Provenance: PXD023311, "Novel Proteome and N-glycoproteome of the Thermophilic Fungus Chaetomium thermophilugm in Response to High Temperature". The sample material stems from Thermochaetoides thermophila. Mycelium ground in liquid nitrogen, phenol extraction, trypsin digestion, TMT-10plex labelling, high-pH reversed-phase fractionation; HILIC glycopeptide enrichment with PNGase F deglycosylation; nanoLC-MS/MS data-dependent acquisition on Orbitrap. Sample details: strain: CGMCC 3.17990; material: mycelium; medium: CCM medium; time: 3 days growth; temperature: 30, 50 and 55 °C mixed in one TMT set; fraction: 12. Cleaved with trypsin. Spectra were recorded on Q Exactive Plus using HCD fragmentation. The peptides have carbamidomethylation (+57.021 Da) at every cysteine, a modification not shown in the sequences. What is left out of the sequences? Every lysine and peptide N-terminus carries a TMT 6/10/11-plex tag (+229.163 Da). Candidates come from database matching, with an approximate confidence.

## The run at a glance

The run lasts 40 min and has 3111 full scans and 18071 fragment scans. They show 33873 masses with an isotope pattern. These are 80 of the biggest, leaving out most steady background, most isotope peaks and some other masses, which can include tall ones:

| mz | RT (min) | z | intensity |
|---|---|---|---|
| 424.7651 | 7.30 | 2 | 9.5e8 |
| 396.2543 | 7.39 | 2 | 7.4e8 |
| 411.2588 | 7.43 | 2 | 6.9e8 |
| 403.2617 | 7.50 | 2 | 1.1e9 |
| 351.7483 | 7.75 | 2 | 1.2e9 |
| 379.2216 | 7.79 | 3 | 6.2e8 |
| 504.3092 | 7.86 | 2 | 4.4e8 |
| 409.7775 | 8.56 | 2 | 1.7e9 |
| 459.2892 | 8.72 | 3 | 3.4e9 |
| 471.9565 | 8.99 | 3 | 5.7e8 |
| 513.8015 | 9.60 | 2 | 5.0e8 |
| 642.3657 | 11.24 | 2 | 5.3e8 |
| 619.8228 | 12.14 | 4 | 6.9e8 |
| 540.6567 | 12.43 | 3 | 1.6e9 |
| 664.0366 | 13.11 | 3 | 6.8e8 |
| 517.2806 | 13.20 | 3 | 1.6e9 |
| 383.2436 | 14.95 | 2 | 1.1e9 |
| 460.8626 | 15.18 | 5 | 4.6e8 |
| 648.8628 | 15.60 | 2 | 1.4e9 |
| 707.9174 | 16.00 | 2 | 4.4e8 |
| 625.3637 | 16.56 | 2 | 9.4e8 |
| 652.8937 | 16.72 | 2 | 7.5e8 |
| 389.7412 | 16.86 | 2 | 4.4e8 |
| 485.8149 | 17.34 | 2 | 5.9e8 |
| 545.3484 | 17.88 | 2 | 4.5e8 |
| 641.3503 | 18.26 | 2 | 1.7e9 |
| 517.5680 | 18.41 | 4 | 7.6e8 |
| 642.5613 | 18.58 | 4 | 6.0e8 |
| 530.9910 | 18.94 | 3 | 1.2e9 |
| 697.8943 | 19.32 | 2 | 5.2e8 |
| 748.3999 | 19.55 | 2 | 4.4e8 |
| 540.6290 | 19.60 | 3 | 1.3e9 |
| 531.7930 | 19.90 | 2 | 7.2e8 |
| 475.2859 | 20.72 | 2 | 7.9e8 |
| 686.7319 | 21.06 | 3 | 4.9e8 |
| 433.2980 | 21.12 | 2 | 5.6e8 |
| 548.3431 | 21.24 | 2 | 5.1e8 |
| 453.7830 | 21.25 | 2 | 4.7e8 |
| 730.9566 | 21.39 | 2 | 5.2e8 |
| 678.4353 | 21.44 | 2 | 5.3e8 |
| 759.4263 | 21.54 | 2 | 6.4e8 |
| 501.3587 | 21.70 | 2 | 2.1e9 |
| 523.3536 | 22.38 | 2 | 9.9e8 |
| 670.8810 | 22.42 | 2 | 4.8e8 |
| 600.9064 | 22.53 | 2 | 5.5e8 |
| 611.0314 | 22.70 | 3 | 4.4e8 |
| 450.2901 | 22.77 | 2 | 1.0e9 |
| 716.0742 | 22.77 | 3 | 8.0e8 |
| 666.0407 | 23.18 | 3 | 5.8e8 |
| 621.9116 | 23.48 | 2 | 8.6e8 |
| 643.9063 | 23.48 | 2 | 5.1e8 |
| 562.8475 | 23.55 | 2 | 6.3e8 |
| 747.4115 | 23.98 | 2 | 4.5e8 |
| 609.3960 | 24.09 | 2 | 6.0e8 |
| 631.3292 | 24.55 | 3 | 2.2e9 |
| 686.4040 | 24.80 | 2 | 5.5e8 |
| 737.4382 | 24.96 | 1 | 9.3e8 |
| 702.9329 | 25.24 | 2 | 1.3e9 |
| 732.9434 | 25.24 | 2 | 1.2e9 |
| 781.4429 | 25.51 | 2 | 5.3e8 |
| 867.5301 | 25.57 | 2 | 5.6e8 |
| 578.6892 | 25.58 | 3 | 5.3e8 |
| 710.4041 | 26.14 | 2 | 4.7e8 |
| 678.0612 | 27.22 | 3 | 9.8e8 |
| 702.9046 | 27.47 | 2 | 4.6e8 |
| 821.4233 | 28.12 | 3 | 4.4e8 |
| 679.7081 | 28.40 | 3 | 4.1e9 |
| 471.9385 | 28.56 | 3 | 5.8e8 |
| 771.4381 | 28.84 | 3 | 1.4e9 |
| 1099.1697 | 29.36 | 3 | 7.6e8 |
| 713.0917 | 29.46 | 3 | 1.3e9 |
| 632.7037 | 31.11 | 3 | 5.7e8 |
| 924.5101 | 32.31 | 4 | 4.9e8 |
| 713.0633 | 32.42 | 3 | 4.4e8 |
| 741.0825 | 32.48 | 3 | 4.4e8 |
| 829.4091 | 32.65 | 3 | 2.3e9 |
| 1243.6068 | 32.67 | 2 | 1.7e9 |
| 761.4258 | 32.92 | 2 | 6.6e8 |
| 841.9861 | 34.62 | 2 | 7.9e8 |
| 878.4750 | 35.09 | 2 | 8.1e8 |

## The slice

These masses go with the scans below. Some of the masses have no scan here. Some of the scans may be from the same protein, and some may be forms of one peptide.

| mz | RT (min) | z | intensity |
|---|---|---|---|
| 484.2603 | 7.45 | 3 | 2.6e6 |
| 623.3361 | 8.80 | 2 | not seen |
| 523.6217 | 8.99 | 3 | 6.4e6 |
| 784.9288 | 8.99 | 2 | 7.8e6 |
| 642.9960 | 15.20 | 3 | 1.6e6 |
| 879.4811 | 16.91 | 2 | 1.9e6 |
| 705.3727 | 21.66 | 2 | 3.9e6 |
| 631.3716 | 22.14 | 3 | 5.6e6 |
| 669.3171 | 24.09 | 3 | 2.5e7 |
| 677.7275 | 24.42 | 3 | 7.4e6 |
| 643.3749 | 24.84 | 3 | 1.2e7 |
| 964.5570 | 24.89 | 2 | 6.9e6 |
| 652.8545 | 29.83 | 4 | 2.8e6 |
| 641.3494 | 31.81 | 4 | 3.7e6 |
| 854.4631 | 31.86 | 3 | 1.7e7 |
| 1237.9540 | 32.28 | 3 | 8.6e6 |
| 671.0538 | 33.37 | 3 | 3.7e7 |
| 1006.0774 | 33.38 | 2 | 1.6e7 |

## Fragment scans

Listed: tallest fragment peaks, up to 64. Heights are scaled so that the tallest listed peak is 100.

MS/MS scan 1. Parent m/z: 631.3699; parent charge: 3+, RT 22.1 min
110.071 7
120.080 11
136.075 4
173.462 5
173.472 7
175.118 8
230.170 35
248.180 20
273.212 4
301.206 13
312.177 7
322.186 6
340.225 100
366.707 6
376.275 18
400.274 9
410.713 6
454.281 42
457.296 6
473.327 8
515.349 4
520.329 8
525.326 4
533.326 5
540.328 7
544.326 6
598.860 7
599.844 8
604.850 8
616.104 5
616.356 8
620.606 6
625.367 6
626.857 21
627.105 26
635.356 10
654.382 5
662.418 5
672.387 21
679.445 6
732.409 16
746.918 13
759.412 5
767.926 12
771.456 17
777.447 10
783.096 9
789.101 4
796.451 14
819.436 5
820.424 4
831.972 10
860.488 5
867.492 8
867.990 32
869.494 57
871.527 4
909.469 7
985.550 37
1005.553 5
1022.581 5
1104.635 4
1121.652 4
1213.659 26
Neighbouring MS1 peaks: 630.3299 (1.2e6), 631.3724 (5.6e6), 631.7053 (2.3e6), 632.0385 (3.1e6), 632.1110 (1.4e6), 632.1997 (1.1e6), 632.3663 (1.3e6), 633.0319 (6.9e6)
Rank 1: AVGSQVVDIDFRK (secure, 99%)
Protein: Crh-like protein (CTHT_0040700, G0SA20, Chaetomium thermophilum)
Fragment matches: 340.225 (y3++); 454.281 (y5++); 985.550 (b8); 230.170 (tag ion); 1213.659 (b10); 672.387 (b5); 376.275 (y1); 771.456 (b6); 796.451 (y12++); 746.918 (y11++); 301.206 (b1); 120.080 (immonium F); 777.447 (y4-NH3); 400.274 (b2); 625.367 (parent-H2O+++); 679.445 (y3); 544.326 (b4); 457.296 (b3); 1022.581 (y6); 654.382 (b5-H2O); 662.418 (y3-NH3); 1005.553 (y6-NH3); 1121.652 (y7); 273.212 (a1); 515.349 (y2-NH3)

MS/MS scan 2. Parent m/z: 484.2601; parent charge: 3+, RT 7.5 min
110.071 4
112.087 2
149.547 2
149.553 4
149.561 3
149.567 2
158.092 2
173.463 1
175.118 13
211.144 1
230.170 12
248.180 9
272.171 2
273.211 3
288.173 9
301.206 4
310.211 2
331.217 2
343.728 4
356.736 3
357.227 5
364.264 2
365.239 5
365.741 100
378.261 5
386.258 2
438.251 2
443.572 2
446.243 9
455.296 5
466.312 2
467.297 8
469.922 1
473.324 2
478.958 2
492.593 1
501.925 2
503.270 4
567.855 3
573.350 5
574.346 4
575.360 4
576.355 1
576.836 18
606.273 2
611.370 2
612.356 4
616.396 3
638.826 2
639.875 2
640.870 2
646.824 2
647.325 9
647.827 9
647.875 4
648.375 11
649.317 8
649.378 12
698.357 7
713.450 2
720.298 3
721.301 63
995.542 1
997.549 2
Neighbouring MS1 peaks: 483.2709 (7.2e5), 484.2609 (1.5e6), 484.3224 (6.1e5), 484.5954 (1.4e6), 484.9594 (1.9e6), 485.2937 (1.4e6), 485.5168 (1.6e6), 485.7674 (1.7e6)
Rank 1: TDCDPTKR (probable, 95%)
Protein: Crh-like protein (CTHT_0040700, G0SA20, Chaetomium thermophilum)
Fragment matches: 365.741 (y4++); 721.301 (b4); 175.118 (y1); 230.170 (tag ion); 446.243 (b2); 357.227 (y4-NH3++); 503.270 (y6++); 356.736 (y4-H2O++); 616.396 (y3-NH3); 606.273 (b3); 112.087 (immonium R-NH3); 638.826 (b7++); 158.092 (y1-NH3); 331.217 (b1); 713.450 (y4-NH3)

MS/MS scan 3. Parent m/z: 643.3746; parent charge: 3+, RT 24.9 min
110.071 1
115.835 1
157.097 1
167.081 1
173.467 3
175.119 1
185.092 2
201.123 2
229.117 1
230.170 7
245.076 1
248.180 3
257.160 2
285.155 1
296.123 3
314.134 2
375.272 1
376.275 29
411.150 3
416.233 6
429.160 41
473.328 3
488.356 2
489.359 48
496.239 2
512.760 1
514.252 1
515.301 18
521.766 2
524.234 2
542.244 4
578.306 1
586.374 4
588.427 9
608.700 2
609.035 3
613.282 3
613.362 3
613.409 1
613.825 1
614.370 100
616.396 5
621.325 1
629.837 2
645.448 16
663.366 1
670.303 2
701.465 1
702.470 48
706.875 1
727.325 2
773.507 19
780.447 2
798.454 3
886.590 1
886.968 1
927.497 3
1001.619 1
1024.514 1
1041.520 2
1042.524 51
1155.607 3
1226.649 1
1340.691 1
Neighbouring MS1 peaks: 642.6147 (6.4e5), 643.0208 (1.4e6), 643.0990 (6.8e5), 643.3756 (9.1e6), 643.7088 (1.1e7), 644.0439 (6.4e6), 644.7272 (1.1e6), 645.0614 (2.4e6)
Rank 1: ADVVPSEDLAGGVIK (secure, 99%)
Protein: D-arabinono-1,4-lactone oxidase (CTHT_0014270, G0S1N8, Chaetomium thermophilum)
Fragment matches: 614.370 (b4); 1042.524 (b8); 702.470 (y5); 489.359 (y2); 429.160 (int(PSED)); 376.275 (y1); 773.507 (y6); 515.301 (b3); 645.448 (y4); 588.427 (y3); 230.170 (tag ion); 416.233 (b2); 542.244 (int(PSEDL)); 586.374 (a4); 798.454 (b6); 296.123 (int(PSE-H2O)); 927.497 (b7); 613.282 (int(PSEDLA)); 1155.607 (b9); 185.092 (int(PS)); 314.134 (int(PSE)); 201.123 (int(DL-CO)); 780.447 (b6-H2O); 1340.691 (b12); 229.117 (int(DL)); 1001.619 (y8); 1024.514 (b8-H2O); 285.155 (int(AGGV)); 167.081 (int(PS-H2O)); 1226.649 (b10); 245.076 (int(ED)); 157.097 (int(GV)); 886.590 (y7)

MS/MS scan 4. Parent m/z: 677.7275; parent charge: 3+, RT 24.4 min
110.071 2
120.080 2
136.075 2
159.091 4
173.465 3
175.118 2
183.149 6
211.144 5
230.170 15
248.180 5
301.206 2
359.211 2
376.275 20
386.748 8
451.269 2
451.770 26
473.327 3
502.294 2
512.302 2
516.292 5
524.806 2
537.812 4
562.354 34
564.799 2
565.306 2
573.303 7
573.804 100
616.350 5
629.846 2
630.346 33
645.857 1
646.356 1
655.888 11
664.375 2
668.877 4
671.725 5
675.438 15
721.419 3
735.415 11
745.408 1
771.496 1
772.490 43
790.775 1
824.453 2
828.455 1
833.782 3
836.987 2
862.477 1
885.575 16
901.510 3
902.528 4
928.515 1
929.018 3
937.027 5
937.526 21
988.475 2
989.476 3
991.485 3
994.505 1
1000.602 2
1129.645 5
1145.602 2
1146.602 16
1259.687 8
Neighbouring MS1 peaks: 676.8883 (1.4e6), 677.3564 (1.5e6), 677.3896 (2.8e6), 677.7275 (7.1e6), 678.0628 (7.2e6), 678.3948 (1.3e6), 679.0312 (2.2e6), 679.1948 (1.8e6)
Rank 1: EKADEDLPLWK (secure, 99%)
Protein: Polynucleotide 5'-hydroxyl-kinase GRC3 (CLP1, G0S6Z7, Chaetomium thermophilum)
Fragment matches: 573.804 (b6++); 772.490 (y4); 562.354 (y2); 630.346 (b7++); 451.770 (b4++); 376.275 (y1); 1146.602 (b6); 885.575 (y5); 230.170 (tag ion); 675.438 (y3); 735.415 (b9++); 386.748 (y4++); 1259.687 (b7); 183.149 (int(LP-CO)); 516.292 (b5++); 1129.645 (y7); 671.725 (parent-H2O+++); 211.144 (int(LP)); 159.091 (immonium W); 902.528 (b4); 1000.602 (y6); 836.987 (y10++); 359.211 (b1); 565.306 (b6-H2O++ M+1); 564.799 (b6-H2O++); 828.455 (b10++)

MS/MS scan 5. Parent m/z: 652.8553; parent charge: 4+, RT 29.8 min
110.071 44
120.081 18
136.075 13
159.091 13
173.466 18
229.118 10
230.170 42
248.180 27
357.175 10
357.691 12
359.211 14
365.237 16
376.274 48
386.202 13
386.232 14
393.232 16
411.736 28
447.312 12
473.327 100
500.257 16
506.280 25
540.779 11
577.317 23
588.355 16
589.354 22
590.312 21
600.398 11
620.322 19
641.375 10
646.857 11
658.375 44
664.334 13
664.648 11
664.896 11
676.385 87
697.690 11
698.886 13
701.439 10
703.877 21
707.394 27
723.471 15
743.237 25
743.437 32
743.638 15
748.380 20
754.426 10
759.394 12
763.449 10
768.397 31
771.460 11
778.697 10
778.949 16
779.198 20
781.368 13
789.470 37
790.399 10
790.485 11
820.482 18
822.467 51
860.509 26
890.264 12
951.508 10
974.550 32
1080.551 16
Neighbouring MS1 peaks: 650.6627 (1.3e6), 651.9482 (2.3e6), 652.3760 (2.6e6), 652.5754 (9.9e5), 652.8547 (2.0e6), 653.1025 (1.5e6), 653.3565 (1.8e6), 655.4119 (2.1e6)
Rank 1: YPVSIANVENLVEEPHDPK (secure, 99%)
Protein: Lon protease homolog, mitochondrial (PIM1, G0S8D7, Chaetomium thermophilum)
Fragment matches: 473.327 (y2); 676.385 (b4); 822.467 (y5); 376.274 (y1); 110.071 (immonium H); 658.375 (b4-H2O); 230.170 (tag ion); 789.470 (b5); 974.550 (b7); 768.397 (y11++); 411.736 (y5++); 860.509 (b6); 589.354 (b3); 703.877 (y10++); 590.312 (y8++); 365.237 (a1); 588.355 (y3); 393.232 (b1); 1080.551 (y7); 136.075 (immonium Y); 386.202 (int(SIAN)); 759.394 (y11-H2O++); 540.779 (y7++); 646.857 (y9++); 771.460 (b5-H2O); 229.118 (int(VE)); 357.175 (int(ENL)); 951.508 (y6)

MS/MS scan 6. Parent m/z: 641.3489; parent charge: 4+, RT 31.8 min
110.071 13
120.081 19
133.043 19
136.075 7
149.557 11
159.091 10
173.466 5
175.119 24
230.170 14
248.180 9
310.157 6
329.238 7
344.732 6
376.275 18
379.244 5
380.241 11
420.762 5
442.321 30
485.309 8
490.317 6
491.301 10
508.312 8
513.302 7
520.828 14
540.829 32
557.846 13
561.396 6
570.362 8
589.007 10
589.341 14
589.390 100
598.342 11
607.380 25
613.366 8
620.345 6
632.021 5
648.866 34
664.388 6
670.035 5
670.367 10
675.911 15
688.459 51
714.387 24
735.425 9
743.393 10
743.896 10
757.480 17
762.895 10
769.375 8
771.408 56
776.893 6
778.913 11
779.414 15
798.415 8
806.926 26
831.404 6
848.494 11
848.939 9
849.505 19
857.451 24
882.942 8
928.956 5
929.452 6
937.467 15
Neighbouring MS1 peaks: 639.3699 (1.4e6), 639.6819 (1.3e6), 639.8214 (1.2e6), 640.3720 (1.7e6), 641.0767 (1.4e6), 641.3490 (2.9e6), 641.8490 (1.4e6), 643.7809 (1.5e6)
Rank 1: VLFVCTANMTDTIPRPLLDR isolated at M+1 (secure, 99%)
Protein: Lon protease homolog, mitochondrial (PIM1, G0S8D7, Chaetomium thermophilum)
Fragment matches: 589.390 (b3); 771.408 (y13++); 688.459 (b4); 648.866 (y11++); 540.829 (y9++); 442.321 (b2); 806.926 (y14++); 857.451 (y15++); 175.119 (y1); 714.387 (y12++); 120.081 (immonium F); 133.043 (immonium C(cam)); 849.505 (b5 M+1); 937.467 (y16++); 589.341 (y10-H2O++); 230.170 (tag ion); 848.494 (b5); 598.342 (y10++); 762.895 (y13-NH3++); 848.939 (y15-NH3++); 613.366 (y5); 798.415 (y14-NH3++); 329.238 (b1); 561.396 (a3); 929.452 (y16-NH3++ M+1); 928.956 (y16-NH3++)

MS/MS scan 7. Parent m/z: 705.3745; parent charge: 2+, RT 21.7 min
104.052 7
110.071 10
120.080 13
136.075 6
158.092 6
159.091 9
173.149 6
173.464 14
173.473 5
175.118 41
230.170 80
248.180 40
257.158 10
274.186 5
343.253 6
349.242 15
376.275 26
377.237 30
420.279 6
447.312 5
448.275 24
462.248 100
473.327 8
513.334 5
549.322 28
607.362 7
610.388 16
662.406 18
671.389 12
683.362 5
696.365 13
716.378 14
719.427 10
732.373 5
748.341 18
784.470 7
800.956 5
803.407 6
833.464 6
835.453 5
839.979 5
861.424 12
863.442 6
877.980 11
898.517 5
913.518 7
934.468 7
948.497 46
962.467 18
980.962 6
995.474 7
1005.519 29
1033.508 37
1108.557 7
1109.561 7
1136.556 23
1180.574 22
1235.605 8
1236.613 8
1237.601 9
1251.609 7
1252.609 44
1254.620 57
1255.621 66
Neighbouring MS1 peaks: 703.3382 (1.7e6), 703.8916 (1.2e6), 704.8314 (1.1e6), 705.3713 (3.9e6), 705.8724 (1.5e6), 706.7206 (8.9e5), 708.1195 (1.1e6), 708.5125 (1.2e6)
Rank 1: FATIGNDGMVR (secure, 99%)
Protein: Uncharacterized protein (CTHT_0058290, G0SCS8, Chaetomium thermophilum)
Fragment matches: 462.248 (y4); 230.170 (tag ion); 948.497 (b7); 175.118 (y1); 1033.508 (y10); 377.237 (b1); 1005.519 (b8); 549.322 (b3); 448.275 (b2); 1136.556 (b9); 748.341 (y7); 962.467 (y9); 662.406 (b4); 349.242 (a1); 120.080 (immonium F); 696.365 (parent-H2O++); 861.424 (y8); 257.158 (y2-NH3); 719.427 (b5); 1109.561 (a9 M+1); 104.052 (immonium M); 1108.557 (a9); 833.464 (b6); 158.092 (y1-NH3); 420.279 (a2); 274.186 (y2)

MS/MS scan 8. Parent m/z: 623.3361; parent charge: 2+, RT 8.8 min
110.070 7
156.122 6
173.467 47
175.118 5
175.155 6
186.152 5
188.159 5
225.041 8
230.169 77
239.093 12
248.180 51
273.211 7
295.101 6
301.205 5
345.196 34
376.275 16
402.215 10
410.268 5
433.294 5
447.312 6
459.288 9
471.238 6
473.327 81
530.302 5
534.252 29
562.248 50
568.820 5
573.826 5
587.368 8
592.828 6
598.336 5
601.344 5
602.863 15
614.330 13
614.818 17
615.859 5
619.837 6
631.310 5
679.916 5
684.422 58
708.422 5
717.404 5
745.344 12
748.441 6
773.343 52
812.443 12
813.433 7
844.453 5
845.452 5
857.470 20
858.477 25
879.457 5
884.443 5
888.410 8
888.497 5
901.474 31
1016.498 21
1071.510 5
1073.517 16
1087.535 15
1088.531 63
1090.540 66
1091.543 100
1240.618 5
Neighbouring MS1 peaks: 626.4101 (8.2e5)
Rank 1: DGCPNPK (secure, 99%)
Protein: Crh-like protein (CTHT_0040700, G0SA20, Chaetomium thermophilum)
Fragment matches: 473.327 (y2); 230.169 (tag ion); 684.422 (y4); 773.343 (b5); 562.248 (b3); 345.196 (b1); 901.474 (y6); 534.252 (a3); 614.818 (parent-NH3++); 376.275 (y1); 614.330 (parent-H2O++); 745.344 (a5); 402.215 (b2); 587.368 (y3); 845.452 (y5 M+1); 844.453 (y5); 884.443 (y6-NH3)

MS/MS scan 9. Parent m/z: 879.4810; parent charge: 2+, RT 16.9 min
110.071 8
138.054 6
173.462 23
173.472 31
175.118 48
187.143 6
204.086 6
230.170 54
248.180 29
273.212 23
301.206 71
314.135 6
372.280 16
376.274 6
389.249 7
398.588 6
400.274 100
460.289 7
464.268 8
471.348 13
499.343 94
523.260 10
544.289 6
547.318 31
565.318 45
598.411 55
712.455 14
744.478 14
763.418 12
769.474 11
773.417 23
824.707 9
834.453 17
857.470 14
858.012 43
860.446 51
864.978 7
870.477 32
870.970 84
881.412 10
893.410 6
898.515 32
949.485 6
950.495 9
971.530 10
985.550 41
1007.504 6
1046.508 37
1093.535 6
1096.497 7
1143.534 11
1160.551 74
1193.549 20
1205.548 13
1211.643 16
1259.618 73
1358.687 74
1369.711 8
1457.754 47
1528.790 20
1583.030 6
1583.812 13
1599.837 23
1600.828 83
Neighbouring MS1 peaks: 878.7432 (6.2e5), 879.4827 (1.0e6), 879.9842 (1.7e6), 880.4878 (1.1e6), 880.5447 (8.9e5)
Rank 1: AVVVNGESPESATLR (secure, 99%)
Protein: Uncharacterized protein (CTHT_0004720, G0RXY4, Chaetomium thermophilum)
Fragment matches: 400.274 (b2); 499.343 (b3); 870.970 (parent-NH3++); 1160.551 (y11); 1358.687 (y13); 1259.618 (y12); 301.206 (b1); 598.411 (b4); 230.170 (tag ion); 860.446 (y8); 175.118 (y1); 1457.754 (y14); 985.550 (b8); 1046.508 (y10); 870.477 (parent-H2O++); 898.515 (b7); 547.318 (y5); 773.417 (y7); 273.212 (a1); 1211.643 (b10); 372.280 (a2); 712.455 (b5); 471.348 (a3); 1143.534 (y11-NH3); 769.474 (b6); 1369.711 (b12); 460.289 (y4); 389.249 (y3); 314.135 (int(ESP))

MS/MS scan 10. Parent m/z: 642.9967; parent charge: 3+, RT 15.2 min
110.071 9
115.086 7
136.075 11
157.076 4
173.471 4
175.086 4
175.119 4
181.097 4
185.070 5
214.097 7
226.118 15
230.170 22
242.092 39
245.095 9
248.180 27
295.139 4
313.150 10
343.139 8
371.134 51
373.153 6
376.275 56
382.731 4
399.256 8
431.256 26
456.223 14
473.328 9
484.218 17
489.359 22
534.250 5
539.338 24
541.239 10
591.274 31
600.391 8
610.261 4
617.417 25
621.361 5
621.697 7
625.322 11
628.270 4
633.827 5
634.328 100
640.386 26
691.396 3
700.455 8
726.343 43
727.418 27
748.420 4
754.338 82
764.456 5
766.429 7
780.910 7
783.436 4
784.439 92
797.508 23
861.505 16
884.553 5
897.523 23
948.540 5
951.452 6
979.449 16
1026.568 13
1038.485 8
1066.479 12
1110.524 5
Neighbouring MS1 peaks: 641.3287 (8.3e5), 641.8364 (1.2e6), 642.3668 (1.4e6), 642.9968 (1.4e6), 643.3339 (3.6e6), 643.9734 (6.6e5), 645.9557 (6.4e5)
Rank 1: GCSGYPQSPM(+15.99)QIK (secure, 99%)
Protein: Crh-like protein (CTHT_0040700, G0SA20, Chaetomium thermophilum)
Fragment matches: 754.338 (b5); 376.275 (y1); 726.343 (a5); 591.274 (b4); 431.256 (y5++); 617.417 (y3); 797.508 (y5-CH4SO); 230.170 (tag ion); 489.359 (y2); 861.505 (y5); 979.449 (b7); 1066.479 (b8); 136.075 (immonium Y); 313.150 (int(PQS)); 600.391 (y3-NH3); 1038.485 (a8); 399.256 (y5-CH4SO++); 700.455 (y4-CH4SO); 373.153 (int(PM(+15.99)Q)); 951.452 (a7); 764.456 (y4); 534.250 (b3); 948.540 (y6); 295.139 (int(PQS-H2O)); 382.731 (y4++)

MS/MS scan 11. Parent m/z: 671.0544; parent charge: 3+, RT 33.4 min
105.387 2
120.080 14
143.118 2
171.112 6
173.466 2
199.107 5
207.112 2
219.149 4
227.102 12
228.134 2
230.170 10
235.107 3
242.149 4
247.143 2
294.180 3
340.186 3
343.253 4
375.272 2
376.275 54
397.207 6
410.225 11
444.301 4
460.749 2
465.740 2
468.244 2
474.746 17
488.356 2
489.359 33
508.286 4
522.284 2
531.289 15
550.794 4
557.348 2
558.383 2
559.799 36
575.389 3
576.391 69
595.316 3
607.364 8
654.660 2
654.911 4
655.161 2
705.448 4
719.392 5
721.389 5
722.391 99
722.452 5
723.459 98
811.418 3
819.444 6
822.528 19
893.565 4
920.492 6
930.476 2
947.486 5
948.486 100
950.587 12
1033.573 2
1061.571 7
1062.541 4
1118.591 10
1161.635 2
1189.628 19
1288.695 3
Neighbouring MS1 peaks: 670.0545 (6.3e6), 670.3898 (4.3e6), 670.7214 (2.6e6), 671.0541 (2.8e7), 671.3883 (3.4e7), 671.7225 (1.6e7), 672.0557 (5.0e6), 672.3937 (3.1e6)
Rank 1: ITYDPELGAVFSIK (secure, 99%)
Protein: Crh-like protein (CTHT_0040700, G0SA20, Chaetomium thermophilum)
Fragment matches: 948.486 (b6); 722.391 (b4); 723.459 (y4); 576.391 (y3); 376.275 (y1); 489.359 (y2); 1189.628 (b9); 822.528 (y5); 120.080 (immonium F); 227.102 (int(PE)); 950.587 (y7); 1118.591 (b8); 230.170 (tag ion); 607.364 (b3); 1061.571 (b7); 920.492 (a6); 819.444 (b5); 171.112 (int(LG)); 397.207 (int(PELG)); 199.107 (int(PE-CO)); 893.565 (y6); 705.448 (y4-H2O); 444.301 (b2); 219.149 (int(VF-CO)); 343.253 (b1); 242.149 (int(LGA)); 235.107 (int(FS)); 1288.695 (b10); 340.186 (int(PEL)); 930.476 (b6-H2O); 228.134 (int(GAV)); 247.143 (int(VF)); 558.383 (y3-H2O); 143.118 (int(LG-CO)); 1161.635 (a9); 1033.573 (a7); 207.112 (int(FS-CO)); 468.244 (int(PELGA))

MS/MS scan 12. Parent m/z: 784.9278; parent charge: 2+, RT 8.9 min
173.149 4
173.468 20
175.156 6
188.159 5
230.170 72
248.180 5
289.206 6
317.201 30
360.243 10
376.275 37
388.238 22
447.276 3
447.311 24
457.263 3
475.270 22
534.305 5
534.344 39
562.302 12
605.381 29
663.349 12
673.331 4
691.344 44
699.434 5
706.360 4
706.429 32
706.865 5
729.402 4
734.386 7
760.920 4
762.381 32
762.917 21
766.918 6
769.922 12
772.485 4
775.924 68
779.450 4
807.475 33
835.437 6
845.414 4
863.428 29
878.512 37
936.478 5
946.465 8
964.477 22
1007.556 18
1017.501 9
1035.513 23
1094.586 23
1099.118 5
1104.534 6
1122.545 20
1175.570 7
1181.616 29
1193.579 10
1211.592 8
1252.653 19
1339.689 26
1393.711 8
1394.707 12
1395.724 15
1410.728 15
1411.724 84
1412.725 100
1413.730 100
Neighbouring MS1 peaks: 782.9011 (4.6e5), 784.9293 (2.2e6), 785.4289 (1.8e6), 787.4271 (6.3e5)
Rank 1: SASSEATTASAK (secure, 99%)
Protein: Lon protease homolog, mitochondrial (PIM1, G0S8D7, Chaetomium thermophilum)
Fragment matches: 230.170 (tag ion); 775.924 (parent-H2O++); 691.344 (b5); 534.344 (y3); 878.512 (y7); 376.275 (y1); 807.475 (y6); 706.429 (y5); 762.381 (b6); 317.201 (b1); 863.428 (b7); 1181.616 (y10); 605.381 (y4); 447.311 (y2); 1094.586 (y9); 1035.513 (b9); 388.238 (b2); 964.477 (b8); 475.270 (b3); 1122.545 (b10); 1252.653 (y11); 1007.556 (y8); 562.302 (b4); 663.349 (a5); 1193.579 (b11); 360.243 (a2); 1017.501 (b9-H2O); 946.465 (b8-H2O); 734.386 (a6); 1175.570 (b11-H2O); 289.206 (a1); 835.437 (a7); 1104.534 (b10-H2O); 534.305 (a4); 936.478 (a8); 845.414 (b7-H2O); 673.331 (b5-H2O); 447.276 (a3); 457.263 (b3-H2O)

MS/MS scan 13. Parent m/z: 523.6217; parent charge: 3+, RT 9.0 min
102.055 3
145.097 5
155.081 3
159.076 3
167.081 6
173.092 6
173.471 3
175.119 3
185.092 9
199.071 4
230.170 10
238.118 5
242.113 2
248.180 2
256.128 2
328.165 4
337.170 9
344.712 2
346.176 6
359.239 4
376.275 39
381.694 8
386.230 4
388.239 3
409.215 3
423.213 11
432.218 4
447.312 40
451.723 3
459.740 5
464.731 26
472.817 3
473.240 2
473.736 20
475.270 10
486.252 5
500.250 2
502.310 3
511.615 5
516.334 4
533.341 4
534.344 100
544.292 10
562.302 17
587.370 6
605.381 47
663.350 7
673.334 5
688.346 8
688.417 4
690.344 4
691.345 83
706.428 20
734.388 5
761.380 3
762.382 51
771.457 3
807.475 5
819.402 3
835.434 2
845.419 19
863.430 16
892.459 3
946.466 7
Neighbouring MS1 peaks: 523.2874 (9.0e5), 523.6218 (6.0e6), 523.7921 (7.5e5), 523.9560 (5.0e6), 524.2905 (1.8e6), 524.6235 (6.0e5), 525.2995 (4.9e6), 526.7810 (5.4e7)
Same neutral mass as scan 12, at another charge and at about the same time. Recurring here: scan 12's b6, b7, y1, y2, y3, y4, y5 and y6.
Rank 1: SASSEATTASAK (secure, 99%)
Protein: Lon protease homolog, mitochondrial (PIM1, G0S8D7, Chaetomium thermophilum)
Fragment matches: 534.344 (y3); 691.345 (b5); 762.382 (b6); 605.381 (y4); 447.312 (y2); 376.275 (y1); 706.428 (y5); 845.419 (b7-H2O); 562.302 (b4); 863.430 (b7); 475.270 (b3); 544.292 (b4-H2O); 230.170 (tag ion); 946.466 (b8-H2O); 663.350 (a5); 173.092 (int(AT)); 587.370 (y4-H2O); 807.475 (y6); 673.334 (b5-H2O); 145.097 (int(AT-CO)); 734.388 (a6); 516.334 (y3-H2O); 688.417 (y5-H2O); 102.055 (immonium E); 159.076 (int(AS)); 155.081 (int(AT-H2O)); 388.239 (b2); 835.434 (a7); 344.712 (y5-H2O++)

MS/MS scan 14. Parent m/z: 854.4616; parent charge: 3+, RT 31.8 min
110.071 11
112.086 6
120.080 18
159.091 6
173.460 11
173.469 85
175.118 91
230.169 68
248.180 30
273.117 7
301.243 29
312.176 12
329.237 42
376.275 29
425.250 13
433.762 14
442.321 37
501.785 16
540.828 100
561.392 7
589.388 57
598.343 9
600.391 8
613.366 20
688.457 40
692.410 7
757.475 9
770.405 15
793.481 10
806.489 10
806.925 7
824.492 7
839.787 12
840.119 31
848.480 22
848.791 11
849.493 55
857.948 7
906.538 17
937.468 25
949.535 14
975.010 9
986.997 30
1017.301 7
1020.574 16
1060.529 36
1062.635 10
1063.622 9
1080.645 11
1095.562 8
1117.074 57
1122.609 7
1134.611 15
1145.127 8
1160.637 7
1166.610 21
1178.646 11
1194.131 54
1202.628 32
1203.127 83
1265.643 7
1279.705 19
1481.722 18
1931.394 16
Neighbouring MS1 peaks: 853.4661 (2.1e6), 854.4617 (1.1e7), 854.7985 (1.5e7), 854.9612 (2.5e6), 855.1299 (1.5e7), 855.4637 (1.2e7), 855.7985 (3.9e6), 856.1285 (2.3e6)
Rank 1: VLFVCTANMTDTIPRPLLDR (secure, 99%)
Protein: Lon protease homolog, mitochondrial (PIM1, G0S8D7, Chaetomium thermophilum)
Fragment matches: 540.828 (y9++); 175.118 (y1); 230.169 (tag ion); 589.388 (b3); 1117.074 (y19++); 849.493 (y7-NH3); 1194.131 (b19++); 329.237 (b1); 688.457 (b4); 442.321 (b2); 1060.529 (y18++); 986.997 (y17++); 301.243 (a1); 937.468 (y16++); 848.480 (b5); 613.366 (y5); 1279.705 (y11-NH3); 1481.722 (b11); 120.080 (immonium F); 1020.574 (b7); 1134.611 (b8); 949.535 (b6); 433.762 (y7++); 425.250 (y7-NH3++); 1080.645 (y9); 1178.646 (y10-NH3); 848.791 (parent-NH3+++); 1062.635 (y9-H2O); 975.010 (b15++); 1063.622 (y9-NH3); 598.343 (y10++); 273.117 (y2-NH3); 806.925 (y14++); 692.410 (int(PRPLLD)); 561.392 (a3); 1265.643 (b9); 112.086 (immonium R-NH3)

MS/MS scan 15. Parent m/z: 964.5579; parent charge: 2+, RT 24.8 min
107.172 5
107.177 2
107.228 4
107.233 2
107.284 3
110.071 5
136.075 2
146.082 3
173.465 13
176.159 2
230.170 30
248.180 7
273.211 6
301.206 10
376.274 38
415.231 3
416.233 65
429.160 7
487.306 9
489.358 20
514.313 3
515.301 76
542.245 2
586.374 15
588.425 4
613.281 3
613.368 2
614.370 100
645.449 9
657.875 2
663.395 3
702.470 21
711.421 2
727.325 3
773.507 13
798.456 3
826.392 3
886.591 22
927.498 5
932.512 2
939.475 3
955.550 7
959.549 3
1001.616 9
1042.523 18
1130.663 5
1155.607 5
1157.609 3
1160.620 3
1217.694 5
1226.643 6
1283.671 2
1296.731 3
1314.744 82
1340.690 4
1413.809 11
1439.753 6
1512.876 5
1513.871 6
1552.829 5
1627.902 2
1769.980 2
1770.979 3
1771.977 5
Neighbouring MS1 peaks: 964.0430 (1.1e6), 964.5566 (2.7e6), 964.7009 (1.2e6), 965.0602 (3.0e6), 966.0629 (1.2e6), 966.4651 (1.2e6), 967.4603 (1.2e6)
The same neutral mass as scan 3, in a different charge state and at about the same time. Shared peaks include that scan's y1, y2, y3, y4, y5, y6, y7 and y8.
Rank 1: ADVVPSEDLAGGVIK (secure, 99%)
Protein: D-arabinono-1,4-lactone oxidase (CTHT_0014270, G0S1N8, Chaetomium thermophilum)
Fragment matches: 614.370 (b4); 1314.744 (y11); 515.301 (b3); 416.233 (b2); 376.274 (y1); 230.170 (tag ion); 886.591 (y7); 702.470 (y5); 489.358 (y2); 1042.523 (b8); 586.374 (a4); 773.507 (y6); 1413.809 (y12); 301.206 (b1); 487.306 (a3); 645.449 (y4); 1001.616 (y8); 955.550 (parent-H2O++); 429.160 (int(PSED)); 1513.871 (y13 M+1); 273.211 (a1); 1226.643 (b10); 1439.753 (b13); 1217.694 (y10); 1512.876 (y13); 927.498 (b7); 1130.663 (y9); 1155.607 (b9); 1552.829 (b14); 588.425 (y3); 1340.690 (b12); 613.281 (int(PSEDLA)); 1296.731 (y11-H2O); 798.456 (b6); 1627.902 (y14); 711.421 (b5); 1283.671 (b11); 542.245 (int(PSEDL)); 657.875 (y11++)

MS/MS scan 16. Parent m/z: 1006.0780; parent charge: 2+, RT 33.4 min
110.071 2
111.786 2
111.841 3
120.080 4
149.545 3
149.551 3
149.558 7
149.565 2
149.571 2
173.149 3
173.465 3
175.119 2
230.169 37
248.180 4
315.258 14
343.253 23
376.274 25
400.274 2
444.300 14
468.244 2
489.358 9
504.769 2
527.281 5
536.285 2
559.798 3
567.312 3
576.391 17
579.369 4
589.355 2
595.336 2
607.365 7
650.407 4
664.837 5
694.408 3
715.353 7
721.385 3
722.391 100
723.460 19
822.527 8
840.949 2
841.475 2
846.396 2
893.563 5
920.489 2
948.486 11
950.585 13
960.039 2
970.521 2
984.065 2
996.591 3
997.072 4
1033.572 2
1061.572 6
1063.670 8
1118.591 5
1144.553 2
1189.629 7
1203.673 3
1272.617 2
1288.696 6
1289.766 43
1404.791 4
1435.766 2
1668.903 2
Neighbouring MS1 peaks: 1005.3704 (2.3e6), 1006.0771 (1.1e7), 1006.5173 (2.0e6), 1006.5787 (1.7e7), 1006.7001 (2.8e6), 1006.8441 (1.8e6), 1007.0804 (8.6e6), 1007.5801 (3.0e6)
Same neutral mass as scan 11, at another charge and at about the same time. The peaks in common include scan 11's b10, y1, y2, y3, y4, y5, y6 and y7.
Rank 1: ITYDPELGAVFSIK (secure, 99%)
Protein: Crh-like protein (CTHT_0040700, G0SA20, Chaetomium thermophilum)
Fragment matches: 722.391 (b4); 1289.766 (y10); 230.169 (tag ion); 376.274 (y1); 343.253 (b1); 723.460 (y4); 576.391 (y3); 315.258 (a1); 444.300 (b2); 950.585 (y7); 948.486 (b6); 489.358 (y2); 822.527 (y5); 1063.670 (y8); 607.365 (b3); 1189.629 (b9); 1061.572 (b7); 1288.696 (b10); 1118.591 (b8); 893.563 (y6); 120.080 (immonium F); 579.369 (a3); 1404.791 (y11); 997.072 (parent-H2O++); 567.312 (int(PELGAV)); 1033.572 (a7); 920.489 (a6); 468.244 (int(PELGA)); 589.355 (b3-H2O); 1668.903 (y13); 1435.766 (b11)

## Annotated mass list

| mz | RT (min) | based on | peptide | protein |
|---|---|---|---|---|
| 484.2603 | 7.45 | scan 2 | TDCDPTKR | Crh-like protein (G0SA20) |
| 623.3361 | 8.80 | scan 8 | DGCPNPK | Crh-like protein (G0SA20) |
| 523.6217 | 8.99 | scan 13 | SASSEATTASAK | PIM1 |
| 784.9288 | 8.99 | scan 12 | SASSEATTASAK | PIM1 |
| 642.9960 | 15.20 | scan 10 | GCSGYPQSPM(+15.99)QIK | Crh-like protein (G0SA20) |
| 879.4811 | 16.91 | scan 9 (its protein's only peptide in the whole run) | AVVVNGESPESATLR | Uncharacterized protein (G0RXY4) (rests on one peptide) |
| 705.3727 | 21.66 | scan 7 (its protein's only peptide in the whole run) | FATIGNDGMVR | Uncharacterized protein (G0SCS8) (rests on one peptide) |
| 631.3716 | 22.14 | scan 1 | AVGSQVVDIDFRK | Crh-like protein (G0SA20) |
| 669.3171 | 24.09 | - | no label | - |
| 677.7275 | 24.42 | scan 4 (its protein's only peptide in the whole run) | EKADEDLPLWK | CLP1 (rests on one peptide) |
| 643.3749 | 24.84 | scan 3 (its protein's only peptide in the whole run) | ADVVPSEDLAGGVIK | D-arabinono-1,4-lactone oxidase (G0S1N8) (rests on one peptide) |
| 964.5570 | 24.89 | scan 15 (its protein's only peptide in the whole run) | ADVVPSEDLAGGVIK | D-arabinono-1,4-lactone oxidase (G0S1N8) (rests on one peptide) |
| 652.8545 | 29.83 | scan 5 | YPVSIANVENLVEEPHDPK | PIM1 |
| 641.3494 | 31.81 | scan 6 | VLFVCTANMTDTIPRPLLDR isolated at M+1 | PIM1 |
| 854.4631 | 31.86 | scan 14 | VLFVCTANMTDTIPRPLLDR | PIM1 |
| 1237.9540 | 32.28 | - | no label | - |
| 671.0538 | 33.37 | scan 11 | ITYDPELGAVFSIK | Crh-like protein (G0SA20) |
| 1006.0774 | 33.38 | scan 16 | ITYDPELGAVFSIK | Crh-like protein (G0SA20) |

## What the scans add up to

- Scans 1, 2, 8, 10, 11 and 16: 5 peptides of Crh-like protein (CTHT_0040700, G0SA20, Chaetomium thermophilum). These scans cover residues 25-52, 66-79 and 195-207 of its 383 residues.
- Scans 5, 6, 12, 13 and 14: 3 peptides of Lon protease homolog, mitochondrial (PIM1, G0S8D7, Chaetomium thermophilum). These scans cover residues 348-366, 716-735 and 862-873 of its 1143 residues.